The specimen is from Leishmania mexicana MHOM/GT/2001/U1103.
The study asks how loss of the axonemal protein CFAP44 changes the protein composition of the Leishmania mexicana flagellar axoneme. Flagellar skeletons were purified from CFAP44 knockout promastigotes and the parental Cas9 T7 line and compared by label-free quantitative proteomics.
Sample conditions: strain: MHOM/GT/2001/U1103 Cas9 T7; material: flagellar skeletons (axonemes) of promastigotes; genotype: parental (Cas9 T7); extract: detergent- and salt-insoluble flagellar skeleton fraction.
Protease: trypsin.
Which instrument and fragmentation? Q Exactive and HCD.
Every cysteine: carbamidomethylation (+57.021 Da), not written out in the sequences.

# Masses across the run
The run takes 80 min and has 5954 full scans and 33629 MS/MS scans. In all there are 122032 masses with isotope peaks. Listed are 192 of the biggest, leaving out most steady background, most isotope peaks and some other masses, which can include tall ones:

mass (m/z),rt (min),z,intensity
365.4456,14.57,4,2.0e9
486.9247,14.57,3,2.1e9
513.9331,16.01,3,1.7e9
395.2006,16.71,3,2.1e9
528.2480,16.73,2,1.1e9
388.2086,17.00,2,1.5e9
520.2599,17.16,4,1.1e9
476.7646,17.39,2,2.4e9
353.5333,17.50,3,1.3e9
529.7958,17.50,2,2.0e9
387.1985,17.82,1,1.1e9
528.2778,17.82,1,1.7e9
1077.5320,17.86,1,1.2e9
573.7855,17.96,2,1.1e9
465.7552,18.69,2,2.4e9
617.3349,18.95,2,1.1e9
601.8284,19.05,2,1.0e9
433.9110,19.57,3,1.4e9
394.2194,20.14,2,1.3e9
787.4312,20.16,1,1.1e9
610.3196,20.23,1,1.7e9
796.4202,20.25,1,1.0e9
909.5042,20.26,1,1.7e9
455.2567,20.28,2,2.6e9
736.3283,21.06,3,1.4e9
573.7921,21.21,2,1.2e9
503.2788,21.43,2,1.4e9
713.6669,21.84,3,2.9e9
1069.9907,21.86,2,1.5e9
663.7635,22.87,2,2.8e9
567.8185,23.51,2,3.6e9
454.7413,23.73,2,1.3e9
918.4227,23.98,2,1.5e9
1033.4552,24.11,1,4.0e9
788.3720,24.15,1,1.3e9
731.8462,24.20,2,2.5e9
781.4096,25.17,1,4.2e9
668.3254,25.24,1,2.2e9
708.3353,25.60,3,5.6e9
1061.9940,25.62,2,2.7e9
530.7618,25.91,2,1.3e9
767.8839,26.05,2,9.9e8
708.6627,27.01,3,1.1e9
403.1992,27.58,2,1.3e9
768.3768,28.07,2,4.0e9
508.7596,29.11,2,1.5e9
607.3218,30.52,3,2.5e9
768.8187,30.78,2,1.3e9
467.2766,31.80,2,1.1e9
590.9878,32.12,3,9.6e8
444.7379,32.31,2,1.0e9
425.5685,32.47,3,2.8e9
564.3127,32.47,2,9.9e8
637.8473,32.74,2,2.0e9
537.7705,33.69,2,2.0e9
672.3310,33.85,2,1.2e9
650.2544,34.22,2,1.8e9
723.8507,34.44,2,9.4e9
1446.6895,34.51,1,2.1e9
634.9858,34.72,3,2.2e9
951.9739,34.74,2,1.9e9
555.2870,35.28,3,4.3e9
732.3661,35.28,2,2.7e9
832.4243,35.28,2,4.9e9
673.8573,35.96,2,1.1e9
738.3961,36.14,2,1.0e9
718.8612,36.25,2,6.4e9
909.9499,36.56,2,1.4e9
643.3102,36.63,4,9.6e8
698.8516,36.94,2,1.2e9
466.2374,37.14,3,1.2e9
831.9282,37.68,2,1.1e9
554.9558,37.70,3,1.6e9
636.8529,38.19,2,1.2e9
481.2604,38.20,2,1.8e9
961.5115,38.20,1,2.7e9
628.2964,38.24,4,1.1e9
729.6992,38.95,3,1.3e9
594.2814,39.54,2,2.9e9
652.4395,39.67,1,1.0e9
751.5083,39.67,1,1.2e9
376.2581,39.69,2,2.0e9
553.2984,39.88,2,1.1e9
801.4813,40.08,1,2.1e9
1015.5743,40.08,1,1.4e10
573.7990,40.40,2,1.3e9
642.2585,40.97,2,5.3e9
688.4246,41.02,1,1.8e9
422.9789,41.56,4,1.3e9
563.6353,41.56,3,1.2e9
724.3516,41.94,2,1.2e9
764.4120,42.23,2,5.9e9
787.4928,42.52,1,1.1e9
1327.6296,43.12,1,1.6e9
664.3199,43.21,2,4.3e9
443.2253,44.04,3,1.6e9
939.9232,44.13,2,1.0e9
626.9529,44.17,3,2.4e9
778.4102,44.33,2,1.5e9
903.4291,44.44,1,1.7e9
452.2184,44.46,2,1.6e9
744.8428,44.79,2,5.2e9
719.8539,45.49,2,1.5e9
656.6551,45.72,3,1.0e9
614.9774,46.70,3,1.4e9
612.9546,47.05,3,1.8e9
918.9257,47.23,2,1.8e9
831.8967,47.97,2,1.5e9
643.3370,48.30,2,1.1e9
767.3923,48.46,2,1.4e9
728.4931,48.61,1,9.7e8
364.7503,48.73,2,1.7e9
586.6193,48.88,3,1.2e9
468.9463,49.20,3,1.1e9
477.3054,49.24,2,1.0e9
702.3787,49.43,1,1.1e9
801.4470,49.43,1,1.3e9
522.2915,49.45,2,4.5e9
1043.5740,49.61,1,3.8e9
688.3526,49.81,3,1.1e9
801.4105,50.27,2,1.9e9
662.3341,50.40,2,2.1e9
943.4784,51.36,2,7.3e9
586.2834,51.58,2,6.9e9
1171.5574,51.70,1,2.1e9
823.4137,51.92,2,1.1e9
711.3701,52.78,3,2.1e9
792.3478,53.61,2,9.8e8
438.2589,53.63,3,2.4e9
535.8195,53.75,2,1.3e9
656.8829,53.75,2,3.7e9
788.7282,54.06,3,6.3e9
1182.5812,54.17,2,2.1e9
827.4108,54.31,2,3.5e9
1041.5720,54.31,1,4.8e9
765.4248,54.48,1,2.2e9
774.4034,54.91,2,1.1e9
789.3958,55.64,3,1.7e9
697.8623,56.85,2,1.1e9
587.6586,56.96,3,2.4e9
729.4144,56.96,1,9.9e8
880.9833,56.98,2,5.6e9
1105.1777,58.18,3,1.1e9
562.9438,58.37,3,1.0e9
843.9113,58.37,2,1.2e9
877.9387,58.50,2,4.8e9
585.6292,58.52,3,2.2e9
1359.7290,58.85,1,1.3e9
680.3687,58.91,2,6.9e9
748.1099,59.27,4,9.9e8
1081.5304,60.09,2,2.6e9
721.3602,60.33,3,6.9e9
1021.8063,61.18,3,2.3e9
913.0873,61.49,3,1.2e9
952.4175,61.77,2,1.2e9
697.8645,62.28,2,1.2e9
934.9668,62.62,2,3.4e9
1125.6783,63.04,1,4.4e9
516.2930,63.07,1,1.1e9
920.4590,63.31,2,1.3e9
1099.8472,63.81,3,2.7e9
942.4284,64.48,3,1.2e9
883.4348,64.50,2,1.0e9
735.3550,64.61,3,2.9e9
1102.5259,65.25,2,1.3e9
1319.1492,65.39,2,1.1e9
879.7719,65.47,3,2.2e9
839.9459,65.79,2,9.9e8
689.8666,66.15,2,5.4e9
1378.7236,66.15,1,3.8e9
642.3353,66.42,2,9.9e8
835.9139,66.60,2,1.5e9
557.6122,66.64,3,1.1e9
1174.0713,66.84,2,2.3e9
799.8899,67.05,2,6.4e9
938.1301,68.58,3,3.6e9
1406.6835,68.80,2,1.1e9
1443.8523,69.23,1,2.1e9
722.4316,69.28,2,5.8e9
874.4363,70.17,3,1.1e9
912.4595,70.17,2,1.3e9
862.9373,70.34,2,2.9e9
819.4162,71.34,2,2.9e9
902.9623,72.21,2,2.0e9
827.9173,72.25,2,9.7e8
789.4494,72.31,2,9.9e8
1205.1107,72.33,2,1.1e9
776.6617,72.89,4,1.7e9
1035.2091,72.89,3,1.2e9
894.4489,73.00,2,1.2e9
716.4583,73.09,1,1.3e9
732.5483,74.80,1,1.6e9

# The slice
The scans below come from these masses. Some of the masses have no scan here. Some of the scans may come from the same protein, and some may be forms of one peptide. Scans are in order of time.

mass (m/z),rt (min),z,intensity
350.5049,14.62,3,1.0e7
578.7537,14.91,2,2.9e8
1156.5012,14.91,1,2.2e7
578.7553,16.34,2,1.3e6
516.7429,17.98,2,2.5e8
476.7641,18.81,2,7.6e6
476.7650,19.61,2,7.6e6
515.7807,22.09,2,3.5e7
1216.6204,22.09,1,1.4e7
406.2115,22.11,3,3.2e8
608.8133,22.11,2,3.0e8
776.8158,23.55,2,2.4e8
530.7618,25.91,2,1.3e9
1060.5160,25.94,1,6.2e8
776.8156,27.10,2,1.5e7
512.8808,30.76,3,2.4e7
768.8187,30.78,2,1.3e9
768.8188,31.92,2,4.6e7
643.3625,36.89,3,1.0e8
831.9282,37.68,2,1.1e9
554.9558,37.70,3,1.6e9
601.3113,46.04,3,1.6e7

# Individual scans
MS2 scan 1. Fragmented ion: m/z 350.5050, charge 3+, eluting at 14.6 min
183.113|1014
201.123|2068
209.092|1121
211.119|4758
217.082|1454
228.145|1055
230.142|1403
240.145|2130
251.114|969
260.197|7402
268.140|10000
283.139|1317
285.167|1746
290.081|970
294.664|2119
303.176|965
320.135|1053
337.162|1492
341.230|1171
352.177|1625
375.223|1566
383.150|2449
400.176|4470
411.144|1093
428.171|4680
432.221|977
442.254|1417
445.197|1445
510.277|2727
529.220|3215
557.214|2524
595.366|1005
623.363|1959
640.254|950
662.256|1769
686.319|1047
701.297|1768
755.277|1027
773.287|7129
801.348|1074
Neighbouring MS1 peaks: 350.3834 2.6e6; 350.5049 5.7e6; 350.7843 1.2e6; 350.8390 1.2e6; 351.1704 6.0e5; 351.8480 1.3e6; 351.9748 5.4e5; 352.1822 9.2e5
Fragment annotation: 268.14 b2-NH3, 260.20 y2, 773.29 b6-NH3, 428.17 b3-NH3, 557.21 b4-NH3, 285.17 b2, 375.22 y3, 217.08 internal TD, 445.20 b3, 290.08 internal CE
Candidate: QRCETDLK
Confidence: 98%
Source protein: Paraflagellar rod protein 1D (LMXM_08_29_1760, E9ALP7)

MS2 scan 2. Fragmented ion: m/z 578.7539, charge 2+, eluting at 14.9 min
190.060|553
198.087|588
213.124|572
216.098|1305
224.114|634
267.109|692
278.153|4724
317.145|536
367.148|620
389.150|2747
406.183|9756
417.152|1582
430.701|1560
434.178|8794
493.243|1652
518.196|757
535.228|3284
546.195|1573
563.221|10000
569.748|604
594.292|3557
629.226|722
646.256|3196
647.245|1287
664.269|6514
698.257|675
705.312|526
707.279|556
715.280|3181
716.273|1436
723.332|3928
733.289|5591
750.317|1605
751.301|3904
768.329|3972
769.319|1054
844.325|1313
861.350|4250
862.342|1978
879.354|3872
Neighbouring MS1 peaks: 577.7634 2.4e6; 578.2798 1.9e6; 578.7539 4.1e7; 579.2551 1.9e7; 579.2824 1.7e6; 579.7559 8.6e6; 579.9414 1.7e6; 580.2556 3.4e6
Fragment annotation: 563.22 b5, 406.18 a4, 434.18 b4, 664.27 b6, 733.29 b7-H2O, 278.15 y2, 861.35 b8-H2O, 723.33 y6, 751.30 b7, 879.35 b8, 594.29 y5, 535.23 a5, 646.26 b6-H2O, 493.24 y4, 417.15 b4-NH3, 546.20 b5-NH3, 430.70 y7 2+, 216.10 internal SQ, 647.25 b6-NH3, 267.11 internal HE, 367.15 b7-H2O 2+, 569.75 parent-H2O 2+, 198.09 internal SQ-H2O, 317.15 internal TSQ
Candidate: (pyro)-QANHETSQMK
Confidence: 99%
Source protein: Paraflagellar rod protein 1D (LMXM_08_29_1760, E9ALP7)

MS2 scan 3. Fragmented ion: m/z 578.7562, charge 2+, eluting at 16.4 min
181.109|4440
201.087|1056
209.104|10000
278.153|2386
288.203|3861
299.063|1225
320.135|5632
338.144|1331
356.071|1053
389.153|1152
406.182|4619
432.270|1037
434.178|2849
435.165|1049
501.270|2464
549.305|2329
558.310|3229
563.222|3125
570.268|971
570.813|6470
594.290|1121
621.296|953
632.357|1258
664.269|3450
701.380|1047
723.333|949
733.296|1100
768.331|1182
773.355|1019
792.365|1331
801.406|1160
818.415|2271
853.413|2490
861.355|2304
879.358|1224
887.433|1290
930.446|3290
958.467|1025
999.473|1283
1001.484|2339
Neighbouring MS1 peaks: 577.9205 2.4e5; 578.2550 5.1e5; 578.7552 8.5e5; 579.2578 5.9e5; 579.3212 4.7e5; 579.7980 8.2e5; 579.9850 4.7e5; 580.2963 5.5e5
The same precursor as scan 2, but 2 min later. Shared peaks include that scan's b4, b5, b6, b8, y2, y5 and y6.
Fragment annotation: 406.18 a4, 664.27 b6, 563.22 b5, 434.18 b4, 278.15 y2, 861.36 b8-H2O, 879.36 b8, 594.29 y5, 733.30 b7-H2O, 723.33 y6
Candidate: (pyro)-QANHETSQMK
Confidence: 90%
Source protein: Paraflagellar rod protein 1D (LMXM_08_29_1760, E9ALP7)

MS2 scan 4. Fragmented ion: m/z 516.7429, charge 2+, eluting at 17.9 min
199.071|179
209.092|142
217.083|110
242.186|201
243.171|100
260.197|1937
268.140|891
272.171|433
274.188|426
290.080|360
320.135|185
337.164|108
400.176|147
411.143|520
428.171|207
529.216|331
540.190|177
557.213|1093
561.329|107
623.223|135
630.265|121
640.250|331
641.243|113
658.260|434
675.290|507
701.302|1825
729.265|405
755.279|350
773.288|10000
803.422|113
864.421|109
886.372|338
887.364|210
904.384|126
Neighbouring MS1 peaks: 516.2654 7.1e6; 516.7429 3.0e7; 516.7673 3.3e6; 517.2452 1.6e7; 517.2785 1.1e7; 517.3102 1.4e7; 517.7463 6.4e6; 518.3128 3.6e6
Against scan 1, this peptide measures about 17.02 Da lighter. Shared peaks include that scan's y2. Moved by the same mass: that scan's b2 to 268.14, b3 to 428.17.
Fragment annotation: 773.29 b6, 260.20 y2, 557.21 b4, 268.14 b2, 411.14 b3-NH3, 658.26 b5, 290.08 internal CE, 755.28 b6-H2O, 886.37 b7, 529.22 a4, 640.25 b5-H2O, 428.17 b3, 242.19 y2-H2O, 199.07 internal TD-H2O, 540.19 b4-NH3, 400.18 a3, 630.27 a5, 217.08 internal TD, 243.17 y2-NH3
Candidate: (pyro)-QRCETDLK
Confidence: 99%
Source protein: Paraflagellar rod protein 1D (LMXM_08_29_1760, E9ALP7)

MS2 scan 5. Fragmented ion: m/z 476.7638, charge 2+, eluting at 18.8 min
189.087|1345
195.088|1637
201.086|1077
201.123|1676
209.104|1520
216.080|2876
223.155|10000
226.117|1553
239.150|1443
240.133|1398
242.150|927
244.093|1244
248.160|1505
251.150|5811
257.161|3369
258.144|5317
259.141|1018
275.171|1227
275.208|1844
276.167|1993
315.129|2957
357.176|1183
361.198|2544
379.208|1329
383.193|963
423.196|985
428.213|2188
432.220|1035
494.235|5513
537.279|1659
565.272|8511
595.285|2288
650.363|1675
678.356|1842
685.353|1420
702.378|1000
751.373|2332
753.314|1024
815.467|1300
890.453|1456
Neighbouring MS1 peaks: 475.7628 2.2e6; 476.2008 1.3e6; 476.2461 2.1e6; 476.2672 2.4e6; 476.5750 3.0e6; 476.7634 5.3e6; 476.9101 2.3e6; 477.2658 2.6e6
Fragment annotation: 223.16 a2, 565.27 b5, 251.15 b2, 494.24 b4, 258.14 y2-NH3, 257.16 y2-H2O, 315.13 internal QDA, 361.20 b3-H2O, 428.21 internal IQDA, 678.36 b6, 650.36 a6, 537.28 a5, 685.35 y6-NH3, 379.21 b3, 815.47 y7, 244.09 internal QD, 275.17 y2, 357.18 internal IQD, 702.38 y6, 242.15 internal IQ
Candidate: HIQDAIQK
Confidence: 99%
Source protein: Paraflagellar rod protein 1D (LMXM_08_29_1760, E9ALP7)

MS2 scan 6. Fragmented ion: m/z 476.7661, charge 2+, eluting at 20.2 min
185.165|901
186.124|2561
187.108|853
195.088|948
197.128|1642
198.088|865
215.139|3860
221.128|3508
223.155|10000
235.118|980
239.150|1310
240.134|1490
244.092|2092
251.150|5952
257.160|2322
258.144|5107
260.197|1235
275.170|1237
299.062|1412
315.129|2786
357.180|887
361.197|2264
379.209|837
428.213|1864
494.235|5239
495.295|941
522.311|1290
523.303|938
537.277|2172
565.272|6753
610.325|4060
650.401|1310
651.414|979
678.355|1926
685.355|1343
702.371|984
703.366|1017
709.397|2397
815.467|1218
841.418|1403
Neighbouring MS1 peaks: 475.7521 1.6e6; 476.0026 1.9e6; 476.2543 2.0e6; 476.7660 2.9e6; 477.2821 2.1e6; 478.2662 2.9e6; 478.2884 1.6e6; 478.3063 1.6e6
Same precursor as scan 5. Shared peaks include scan 5's b2, b3, b4, b5, b6, y2, y6 and y7.
Fragment annotation: 223.16 a2, 565.27 b5, 251.15 b2, 494.24 b4, 258.14 y2-NH3, 315.13 internal QDA, 257.16 y2-H2O, 361.20 b3-H2O, 537.28 a5, 244.09 internal QD, 678.36 b6, 428.21 internal IQDA, 685.36 y6-NH3, 275.17 y2, 815.47 y7, 702.37 y6, 379.21 b3
Candidate: HIQDAIQK
Confidence: 99%
Source protein: Paraflagellar rod protein 1D (LMXM_08_29_1760, E9ALP7)

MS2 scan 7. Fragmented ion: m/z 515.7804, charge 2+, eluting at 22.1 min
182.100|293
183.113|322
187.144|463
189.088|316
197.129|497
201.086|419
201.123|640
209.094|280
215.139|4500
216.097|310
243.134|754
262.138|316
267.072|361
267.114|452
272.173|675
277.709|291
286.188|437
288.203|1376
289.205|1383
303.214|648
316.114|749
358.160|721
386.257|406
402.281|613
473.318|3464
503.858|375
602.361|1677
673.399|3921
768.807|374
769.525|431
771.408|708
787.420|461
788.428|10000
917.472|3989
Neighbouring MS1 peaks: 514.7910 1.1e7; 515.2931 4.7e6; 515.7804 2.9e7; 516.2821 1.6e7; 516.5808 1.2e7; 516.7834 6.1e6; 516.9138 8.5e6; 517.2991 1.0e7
Fragment annotation: 788.43 y7, 215.14 a2, 917.47 y8, 673.40 y6, 473.32 y4, 602.36 y5, 243.13 b2, 316.11 internal EDA, 358.16 b3, 771.41 y7-NH3, 303.21 y2, 402.28 y3, 286.19 y2-NH3, 201.09 internal AE
Candidate: LEDAEAVKR
Confidence: 99%
Source protein: Paraflagellar rod protein 1D (LMXM_08_29_1760, E9ALP7)

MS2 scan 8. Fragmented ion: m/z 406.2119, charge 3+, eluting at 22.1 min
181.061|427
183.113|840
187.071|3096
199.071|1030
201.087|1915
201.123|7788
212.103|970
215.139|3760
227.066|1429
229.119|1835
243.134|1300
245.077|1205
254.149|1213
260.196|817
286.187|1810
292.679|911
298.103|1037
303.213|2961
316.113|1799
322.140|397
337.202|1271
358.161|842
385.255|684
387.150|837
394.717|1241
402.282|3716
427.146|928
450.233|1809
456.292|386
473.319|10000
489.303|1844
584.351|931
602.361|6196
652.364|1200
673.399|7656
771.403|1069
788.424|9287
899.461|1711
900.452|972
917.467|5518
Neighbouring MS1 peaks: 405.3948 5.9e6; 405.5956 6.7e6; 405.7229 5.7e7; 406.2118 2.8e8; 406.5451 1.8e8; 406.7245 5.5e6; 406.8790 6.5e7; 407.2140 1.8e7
Relative to scan 7, this peptide measures about 186.07 Da heavier. The two peak together, so the shorter may have broken off the longer in the ion source. The peaks in common include scan 7's y2, y3, y4, y5, y6, y7 and y8.
Fragment annotation: 473.32 y4, 788.42 y7, 201.12 internal DL-CO, 673.40 y6, 602.36 y5, 917.47 y8, 215.14 internal LE-CO, 402.28 y3, 187.07 b2, 303.21 y2, 201.09 internal AE, 229.12 internal DL, 286.19 y2-NH3, 450.23 y8-H2O 2+, 316.11 internal EDA, 899.46 y8-H2O, 227.07 internal ED-H2O, 243.13 internal LE, 337.20 y6 2+, 394.72 y7 2+, 245.08 internal ED, 771.40 y7-NH3, 298.10 internal EDA-H2O, 584.35 y5-H2O, 292.68 y5-H2O 2+, 358.16 internal DLE, 387.15 internal DAEA, 385.26 y3-NH3, 456.29 y4-NH3
Candidate: ADLEDAEAVKR
Confidence: 99%
Source protein: Paraflagellar rod protein 1D (LMXM_08_29_1760, E9ALP7)

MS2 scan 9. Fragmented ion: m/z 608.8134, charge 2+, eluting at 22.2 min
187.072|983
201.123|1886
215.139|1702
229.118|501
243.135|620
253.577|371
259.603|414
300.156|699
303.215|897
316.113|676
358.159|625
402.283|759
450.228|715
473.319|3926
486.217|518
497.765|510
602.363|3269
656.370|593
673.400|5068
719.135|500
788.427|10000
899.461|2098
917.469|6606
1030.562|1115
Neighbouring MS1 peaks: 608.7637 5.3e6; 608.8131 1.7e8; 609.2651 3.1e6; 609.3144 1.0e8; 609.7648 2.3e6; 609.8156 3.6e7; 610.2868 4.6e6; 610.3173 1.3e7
Same neutral mass as scan 8, in a different charge state and at about the same time. Shared peaks include scan 8's b2, y2, y3, y4, y5, y6, y7 and y8.
Fragment annotation: 788.43 y7, 917.47 y8, 673.40 y6, 473.32 y4, 602.36 y5, 899.46 y8-H2O, 201.12 internal DL-CO, 215.14 internal LE-CO, 1030.56 y9, 187.07 b2, 303.22 y2, 402.28 y3, 300.16 b3, 316.11 internal EDA, 358.16 internal DLE, 243.14 internal LE, 656.37 y6-NH3, 229.12 internal DL
Candidate: ADLEDAEAVKR
Confidence: 99%
Source protein: Paraflagellar rod protein 1D (LMXM_08_29_1760, E9ALP7)

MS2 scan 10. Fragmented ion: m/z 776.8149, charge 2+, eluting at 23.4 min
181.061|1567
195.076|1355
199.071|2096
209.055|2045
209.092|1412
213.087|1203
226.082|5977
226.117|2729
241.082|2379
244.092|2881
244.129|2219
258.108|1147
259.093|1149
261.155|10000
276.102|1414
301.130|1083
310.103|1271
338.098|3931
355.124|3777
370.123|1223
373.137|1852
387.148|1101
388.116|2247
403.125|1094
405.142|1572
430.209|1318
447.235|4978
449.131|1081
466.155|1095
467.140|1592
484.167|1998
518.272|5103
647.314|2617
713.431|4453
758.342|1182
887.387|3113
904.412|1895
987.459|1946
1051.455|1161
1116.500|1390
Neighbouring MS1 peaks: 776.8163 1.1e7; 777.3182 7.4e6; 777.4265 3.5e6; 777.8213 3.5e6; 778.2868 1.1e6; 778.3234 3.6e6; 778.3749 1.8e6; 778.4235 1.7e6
Fragment annotation: 261.16 y2, 226.08 b2-H2O, 518.27 y4, 447.24 y3, 355.12 b3-H2O, 887.39 y7-NH3, 244.09 b2, 647.31 y5, 241.08 internal EE-H2O, 244.13 y2-NH3, 484.17 b4-H2O, 904.41 y7, 373.14 b3, 405.14 internal EM(ox)Q, 276.10 internal M(ox)Q, 1116.50 y9-CH4SO, 430.21 y3-NH3, 758.34 y6-H2O, 1051.46 y8, 259.09 internal EE, 258.11 internal QE, 387.15 internal QEE, 301.13 internal WN
Candidate: ENEEM(ox)QEEAWNK
Confidence: 99%
Source protein: Paraflagellar rod protein 1D (LMXM_08_29_1760, E9ALP7)

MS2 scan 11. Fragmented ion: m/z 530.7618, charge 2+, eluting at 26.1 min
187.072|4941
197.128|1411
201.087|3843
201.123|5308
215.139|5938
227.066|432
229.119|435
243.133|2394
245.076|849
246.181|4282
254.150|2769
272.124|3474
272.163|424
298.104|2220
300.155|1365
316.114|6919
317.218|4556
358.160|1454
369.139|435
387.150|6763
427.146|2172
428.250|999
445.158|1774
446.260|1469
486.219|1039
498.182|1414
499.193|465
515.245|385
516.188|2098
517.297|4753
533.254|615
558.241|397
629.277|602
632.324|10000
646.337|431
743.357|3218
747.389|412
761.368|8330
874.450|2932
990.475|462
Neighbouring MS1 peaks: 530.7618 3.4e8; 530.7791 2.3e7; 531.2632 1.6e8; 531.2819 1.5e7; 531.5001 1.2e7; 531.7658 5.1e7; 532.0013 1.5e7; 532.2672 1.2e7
Relative to scan 9, this peptide measures about 156.10 Da lighter. Recurring here: that scan's b2 and b3. Moved by the same mass: that scan's y3 to 246.18 (y2 here), y4 to 317.22 (y3 here), y5 to 446.26 (y4 here), y6 to 517.30 (y5 here), y7 to 632.32 (y6 here).
Fragment annotation: 632.32 y6, 761.37 y7, 316.11 internal EDA, 387.15 internal DAEA, 215.14 internal LE-CO, 201.12 internal DL-CO, 187.07 b2, 517.30 y5, 317.22 y3, 246.18 y2, 201.09 internal AE, 272.12 internal AEA, 743.36 y7-H2O, 874.45 y8, 243.13 internal LE, 298.10 internal EDA-H2O, 445.16 internal EDAE, 446.26 y4, 358.16 internal DLE, 300.16 b3, 428.25 y4-H2O, 245.08 internal ED, 229.12 internal DL, 227.07 internal ED-H2O, 272.16 a3
Candidate: ADLEDAEAVK
Confidence: 99%
Source protein: Paraflagellar rod protein 1D (LMXM_08_29_1760, E9ALP7)

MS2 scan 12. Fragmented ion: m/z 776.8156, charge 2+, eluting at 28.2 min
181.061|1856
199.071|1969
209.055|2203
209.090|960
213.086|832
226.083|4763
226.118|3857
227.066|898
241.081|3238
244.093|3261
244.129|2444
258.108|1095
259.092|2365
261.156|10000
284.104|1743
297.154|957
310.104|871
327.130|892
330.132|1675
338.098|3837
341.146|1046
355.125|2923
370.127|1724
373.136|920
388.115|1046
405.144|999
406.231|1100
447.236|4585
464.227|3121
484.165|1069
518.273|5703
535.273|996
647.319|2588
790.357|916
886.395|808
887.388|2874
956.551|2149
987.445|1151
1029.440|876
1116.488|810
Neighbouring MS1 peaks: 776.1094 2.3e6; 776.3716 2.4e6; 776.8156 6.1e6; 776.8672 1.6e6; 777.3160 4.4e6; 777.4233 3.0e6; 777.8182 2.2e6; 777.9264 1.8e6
The same precursor as scan 10, but 5 min later. Recurring here: scan 10's b2, b3, y2, y3, y4 and y5.
Fragment annotation: 261.16 y2, 518.27 y4, 226.08 b2-H2O, 447.24 y3, 244.09 b2, 241.08 internal EE-H2O, 355.13 b3-H2O, 887.39 y7-NH3, 647.32 y5, 244.13 y2-NH3, 259.09 internal EE, 330.13 internal EEA, 258.11 internal QE, 484.17 b4-H2O, 405.14 internal EM(ox)Q, 373.14 b3, 227.07 b2-NH3
Candidate: ENEEM(ox)QEEAWNK
Confidence: 99%
Source protein: Paraflagellar rod protein 1D (LMXM_08_29_1760, E9ALP7)

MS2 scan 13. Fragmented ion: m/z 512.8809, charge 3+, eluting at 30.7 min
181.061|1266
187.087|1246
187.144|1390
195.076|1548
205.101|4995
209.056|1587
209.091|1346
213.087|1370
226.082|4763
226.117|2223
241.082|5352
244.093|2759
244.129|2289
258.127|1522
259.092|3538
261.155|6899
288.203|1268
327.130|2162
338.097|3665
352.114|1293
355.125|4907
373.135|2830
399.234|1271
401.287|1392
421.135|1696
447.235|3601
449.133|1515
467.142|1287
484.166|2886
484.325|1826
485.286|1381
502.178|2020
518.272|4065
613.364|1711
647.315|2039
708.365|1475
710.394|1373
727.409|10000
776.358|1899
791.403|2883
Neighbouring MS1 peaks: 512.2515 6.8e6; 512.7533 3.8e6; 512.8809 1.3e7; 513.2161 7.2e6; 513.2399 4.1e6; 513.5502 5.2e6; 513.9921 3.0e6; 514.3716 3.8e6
Relative to scan 10, the neutral mass is about 15.99 Da lighter. The peaks in common include that scan's b2, b3, y2, y3, y4 and y5.
Fragment annotation: 261.16 y2, 355.13 b3-H2O, 226.08 b2-H2O, 518.27 y4, 447.24 y3, 484.17 b4-H2O, 373.14 b3, 244.09 b2, 244.13 y2-NH3, 647.32 y5, 502.18 b4, 776.36 y6
Candidate: ENEEMQEEAWNK
Confidence: 99%
Source protein: Paraflagellar rod protein 1D (LMXM_08_29_1760, E9ALP7)

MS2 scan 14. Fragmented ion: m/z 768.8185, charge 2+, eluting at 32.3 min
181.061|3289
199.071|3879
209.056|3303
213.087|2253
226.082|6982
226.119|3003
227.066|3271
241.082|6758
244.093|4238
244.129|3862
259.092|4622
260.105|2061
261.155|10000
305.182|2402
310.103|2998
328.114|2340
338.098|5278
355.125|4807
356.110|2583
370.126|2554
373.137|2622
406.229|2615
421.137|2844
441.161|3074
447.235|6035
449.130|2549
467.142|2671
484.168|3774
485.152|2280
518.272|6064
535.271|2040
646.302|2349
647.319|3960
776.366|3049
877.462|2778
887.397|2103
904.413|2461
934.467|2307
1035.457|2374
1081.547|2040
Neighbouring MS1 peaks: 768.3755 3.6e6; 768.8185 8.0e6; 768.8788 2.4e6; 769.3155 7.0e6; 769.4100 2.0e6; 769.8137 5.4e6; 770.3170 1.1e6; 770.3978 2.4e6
Same neutral mass as scan 13, at another charge, but 2 min later. Shared peaks include scan 13's b2, b3, y2, y3, y4, y5 and y6.
Fragment annotation: 261.16 y2, 226.08 b2-H2O, 241.08 internal EE-H2O, 518.27 y4, 447.24 y3, 355.13 b3-H2O, 259.09 internal EE, 244.09 b2, 647.32 y5, 244.13 y2-NH3, 484.17 b4-H2O, 227.07 b2-NH3, 776.37 y6, 373.14 b3, 356.11 b3-NH3, 904.41 y7, 1035.46 y8, 485.15 b4-NH3, 887.40 y7-NH3, 260.11 internal MQ
Candidate: ENEEMQEEAWNK
Confidence: 99%
Source protein: Paraflagellar rod protein 1D (LMXM_08_29_1760, E9ALP7)

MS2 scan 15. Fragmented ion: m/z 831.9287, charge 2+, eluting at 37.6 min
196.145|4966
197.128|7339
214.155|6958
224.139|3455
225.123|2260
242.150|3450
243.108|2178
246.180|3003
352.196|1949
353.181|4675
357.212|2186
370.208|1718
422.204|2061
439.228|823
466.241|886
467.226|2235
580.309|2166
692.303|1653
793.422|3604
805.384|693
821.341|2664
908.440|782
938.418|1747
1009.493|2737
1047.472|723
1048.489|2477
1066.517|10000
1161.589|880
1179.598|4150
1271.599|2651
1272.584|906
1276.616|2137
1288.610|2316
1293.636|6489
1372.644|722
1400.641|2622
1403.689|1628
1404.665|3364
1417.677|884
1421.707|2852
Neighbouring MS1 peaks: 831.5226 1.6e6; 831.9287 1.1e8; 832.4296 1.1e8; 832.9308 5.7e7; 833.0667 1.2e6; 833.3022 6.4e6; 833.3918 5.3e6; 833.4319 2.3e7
Fragment annotation: 1066.52 y9, 214.16 a2, 1293.64 y11, 353.18 b3-NH3, 1179.60 y10, 793.42 y6, 224.14 b2-H2O, 242.15 b2, 1404.67 y12-NH3, 246.18 y2, 1421.71 y12, 1009.49 y8, 1271.60 b11-NH3, 1400.64 b12-NH3, 1048.49 y9-H2O, 1288.61 b11, 225.12 b2-NH3, 467.23 b4-NH3, 357.21 y3-H2O, 243.11 internal QN, 580.31 b5-NH3, 1276.62 y11-NH3, 352.20 b3-H2O, 370.21 b3, 1403.69 y12-H2O, 466.24 b4-H2O, 1417.68 b12, 1161.59 y10-H2O, 908.44 y7
Candidate: QLQNLGTDRFDEVK
Confidence: 99%
Source protein: Paraflagellar rod protein 1D (LMXM_08_29_1760, E9ALP7)

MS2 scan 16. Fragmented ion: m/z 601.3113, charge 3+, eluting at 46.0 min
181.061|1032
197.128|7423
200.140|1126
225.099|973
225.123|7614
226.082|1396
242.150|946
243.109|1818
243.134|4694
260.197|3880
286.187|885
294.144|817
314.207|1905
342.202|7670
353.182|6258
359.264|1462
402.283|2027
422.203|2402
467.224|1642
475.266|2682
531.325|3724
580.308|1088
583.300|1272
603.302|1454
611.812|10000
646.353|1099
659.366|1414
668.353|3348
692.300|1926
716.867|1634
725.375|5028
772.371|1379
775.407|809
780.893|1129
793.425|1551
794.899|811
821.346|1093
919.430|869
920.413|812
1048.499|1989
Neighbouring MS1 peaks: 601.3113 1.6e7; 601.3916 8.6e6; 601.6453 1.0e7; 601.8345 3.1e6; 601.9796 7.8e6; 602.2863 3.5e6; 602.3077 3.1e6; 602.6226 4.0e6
Fragment annotation: 611.81 y10 2+, 225.12 b2, 197.13 a2, 353.18 b3, 725.38 y12 2+, 531.33 y4, 668.35 y11 2+, 475.27 y7 2+, 402.28 y3, 243.11 internal QN, 467.22 b4, 716.87 y12-NH3 2+, 793.43 y6, 603.30 y10-NH3 2+, 583.30 y9 2+, 780.89 y13-NH3 2+, 646.35 y5, 580.31 b5, 242.15 internal LQ, 286.19 y2-NH3, 775.41 y6-H2O
Candidate: (pyro)-QLQNLGTDRFDEVKR
Confidence: 99%
Source protein: Paraflagellar rod protein 1D (LMXM_08_29_1760, E9ALP7)

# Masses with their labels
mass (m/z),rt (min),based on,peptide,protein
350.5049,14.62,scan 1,QRCETDLK,Paraflagellar rod protein 1D (E9ALP7)
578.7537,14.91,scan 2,(pyro)-QANHETSQMK,Paraflagellar rod protein 1D (E9ALP7)
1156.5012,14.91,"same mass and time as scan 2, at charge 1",(pyro)-QANHETSQMK,Paraflagellar rod protein 1D (E9ALP7)
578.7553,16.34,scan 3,(pyro)-QANHETSQMK,Paraflagellar rod protein 1D (E9ALP7)
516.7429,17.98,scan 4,(pyro)-QRCETDLK,Paraflagellar rod protein 1D (E9ALP7)
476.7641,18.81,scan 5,HIQDAIQK,Paraflagellar rod protein 1D (E9ALP7)
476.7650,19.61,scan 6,HIQDAIQK,Paraflagellar rod protein 1D (E9ALP7)
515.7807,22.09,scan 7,LEDAEAVKR,Paraflagellar rod protein 1D (E9ALP7)
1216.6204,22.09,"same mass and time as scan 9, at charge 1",ADLEDAEAVKR,Paraflagellar rod protein 1D (E9ALP7)
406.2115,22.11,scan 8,ADLEDAEAVKR,Paraflagellar rod protein 1D (E9ALP7)
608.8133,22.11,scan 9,ADLEDAEAVKR,Paraflagellar rod protein 1D (E9ALP7)
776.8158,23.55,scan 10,ENEEM(ox)QEEAWNK,Paraflagellar rod protein 1D (E9ALP7)
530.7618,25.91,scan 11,ADLEDAEAVK,Paraflagellar rod protein 1D (E9ALP7)
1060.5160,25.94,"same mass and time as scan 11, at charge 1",ADLEDAEAVK,Paraflagellar rod protein 1D (E9ALP7)
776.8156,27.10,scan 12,ENEEM(ox)QEEAWNK,Paraflagellar rod protein 1D (E9ALP7)
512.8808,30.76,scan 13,ENEEMQEEAWNK,Paraflagellar rod protein 1D (E9ALP7)
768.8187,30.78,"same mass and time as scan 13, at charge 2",ENEEMQEEAWNK,Paraflagellar rod protein 1D (E9ALP7)
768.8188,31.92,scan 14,ENEEMQEEAWNK,Paraflagellar rod protein 1D (E9ALP7)
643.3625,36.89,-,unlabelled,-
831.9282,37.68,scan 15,QLQNLGTDRFDEVK,Paraflagellar rod protein 1D (E9ALP7)
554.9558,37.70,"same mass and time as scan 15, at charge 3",QLQNLGTDRFDEVK,Paraflagellar rod protein 1D (E9ALP7)
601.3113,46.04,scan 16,(pyro)-QLQNLGTDRFDEVKR,Paraflagellar rod protein 1D (E9ALP7)

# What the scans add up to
- Scans 1, 2, 3, 4, 5, 6, 7, 8, 9, 10, 11, 12, 13, 14, 15 and 16: 9 peptides of Paraflagellar rod protein 1D (LMXM_08_29_1760, E9ALP7). These scans cover residues 257-266, 274-300, 314-325 and 332-346 of its 595 residues.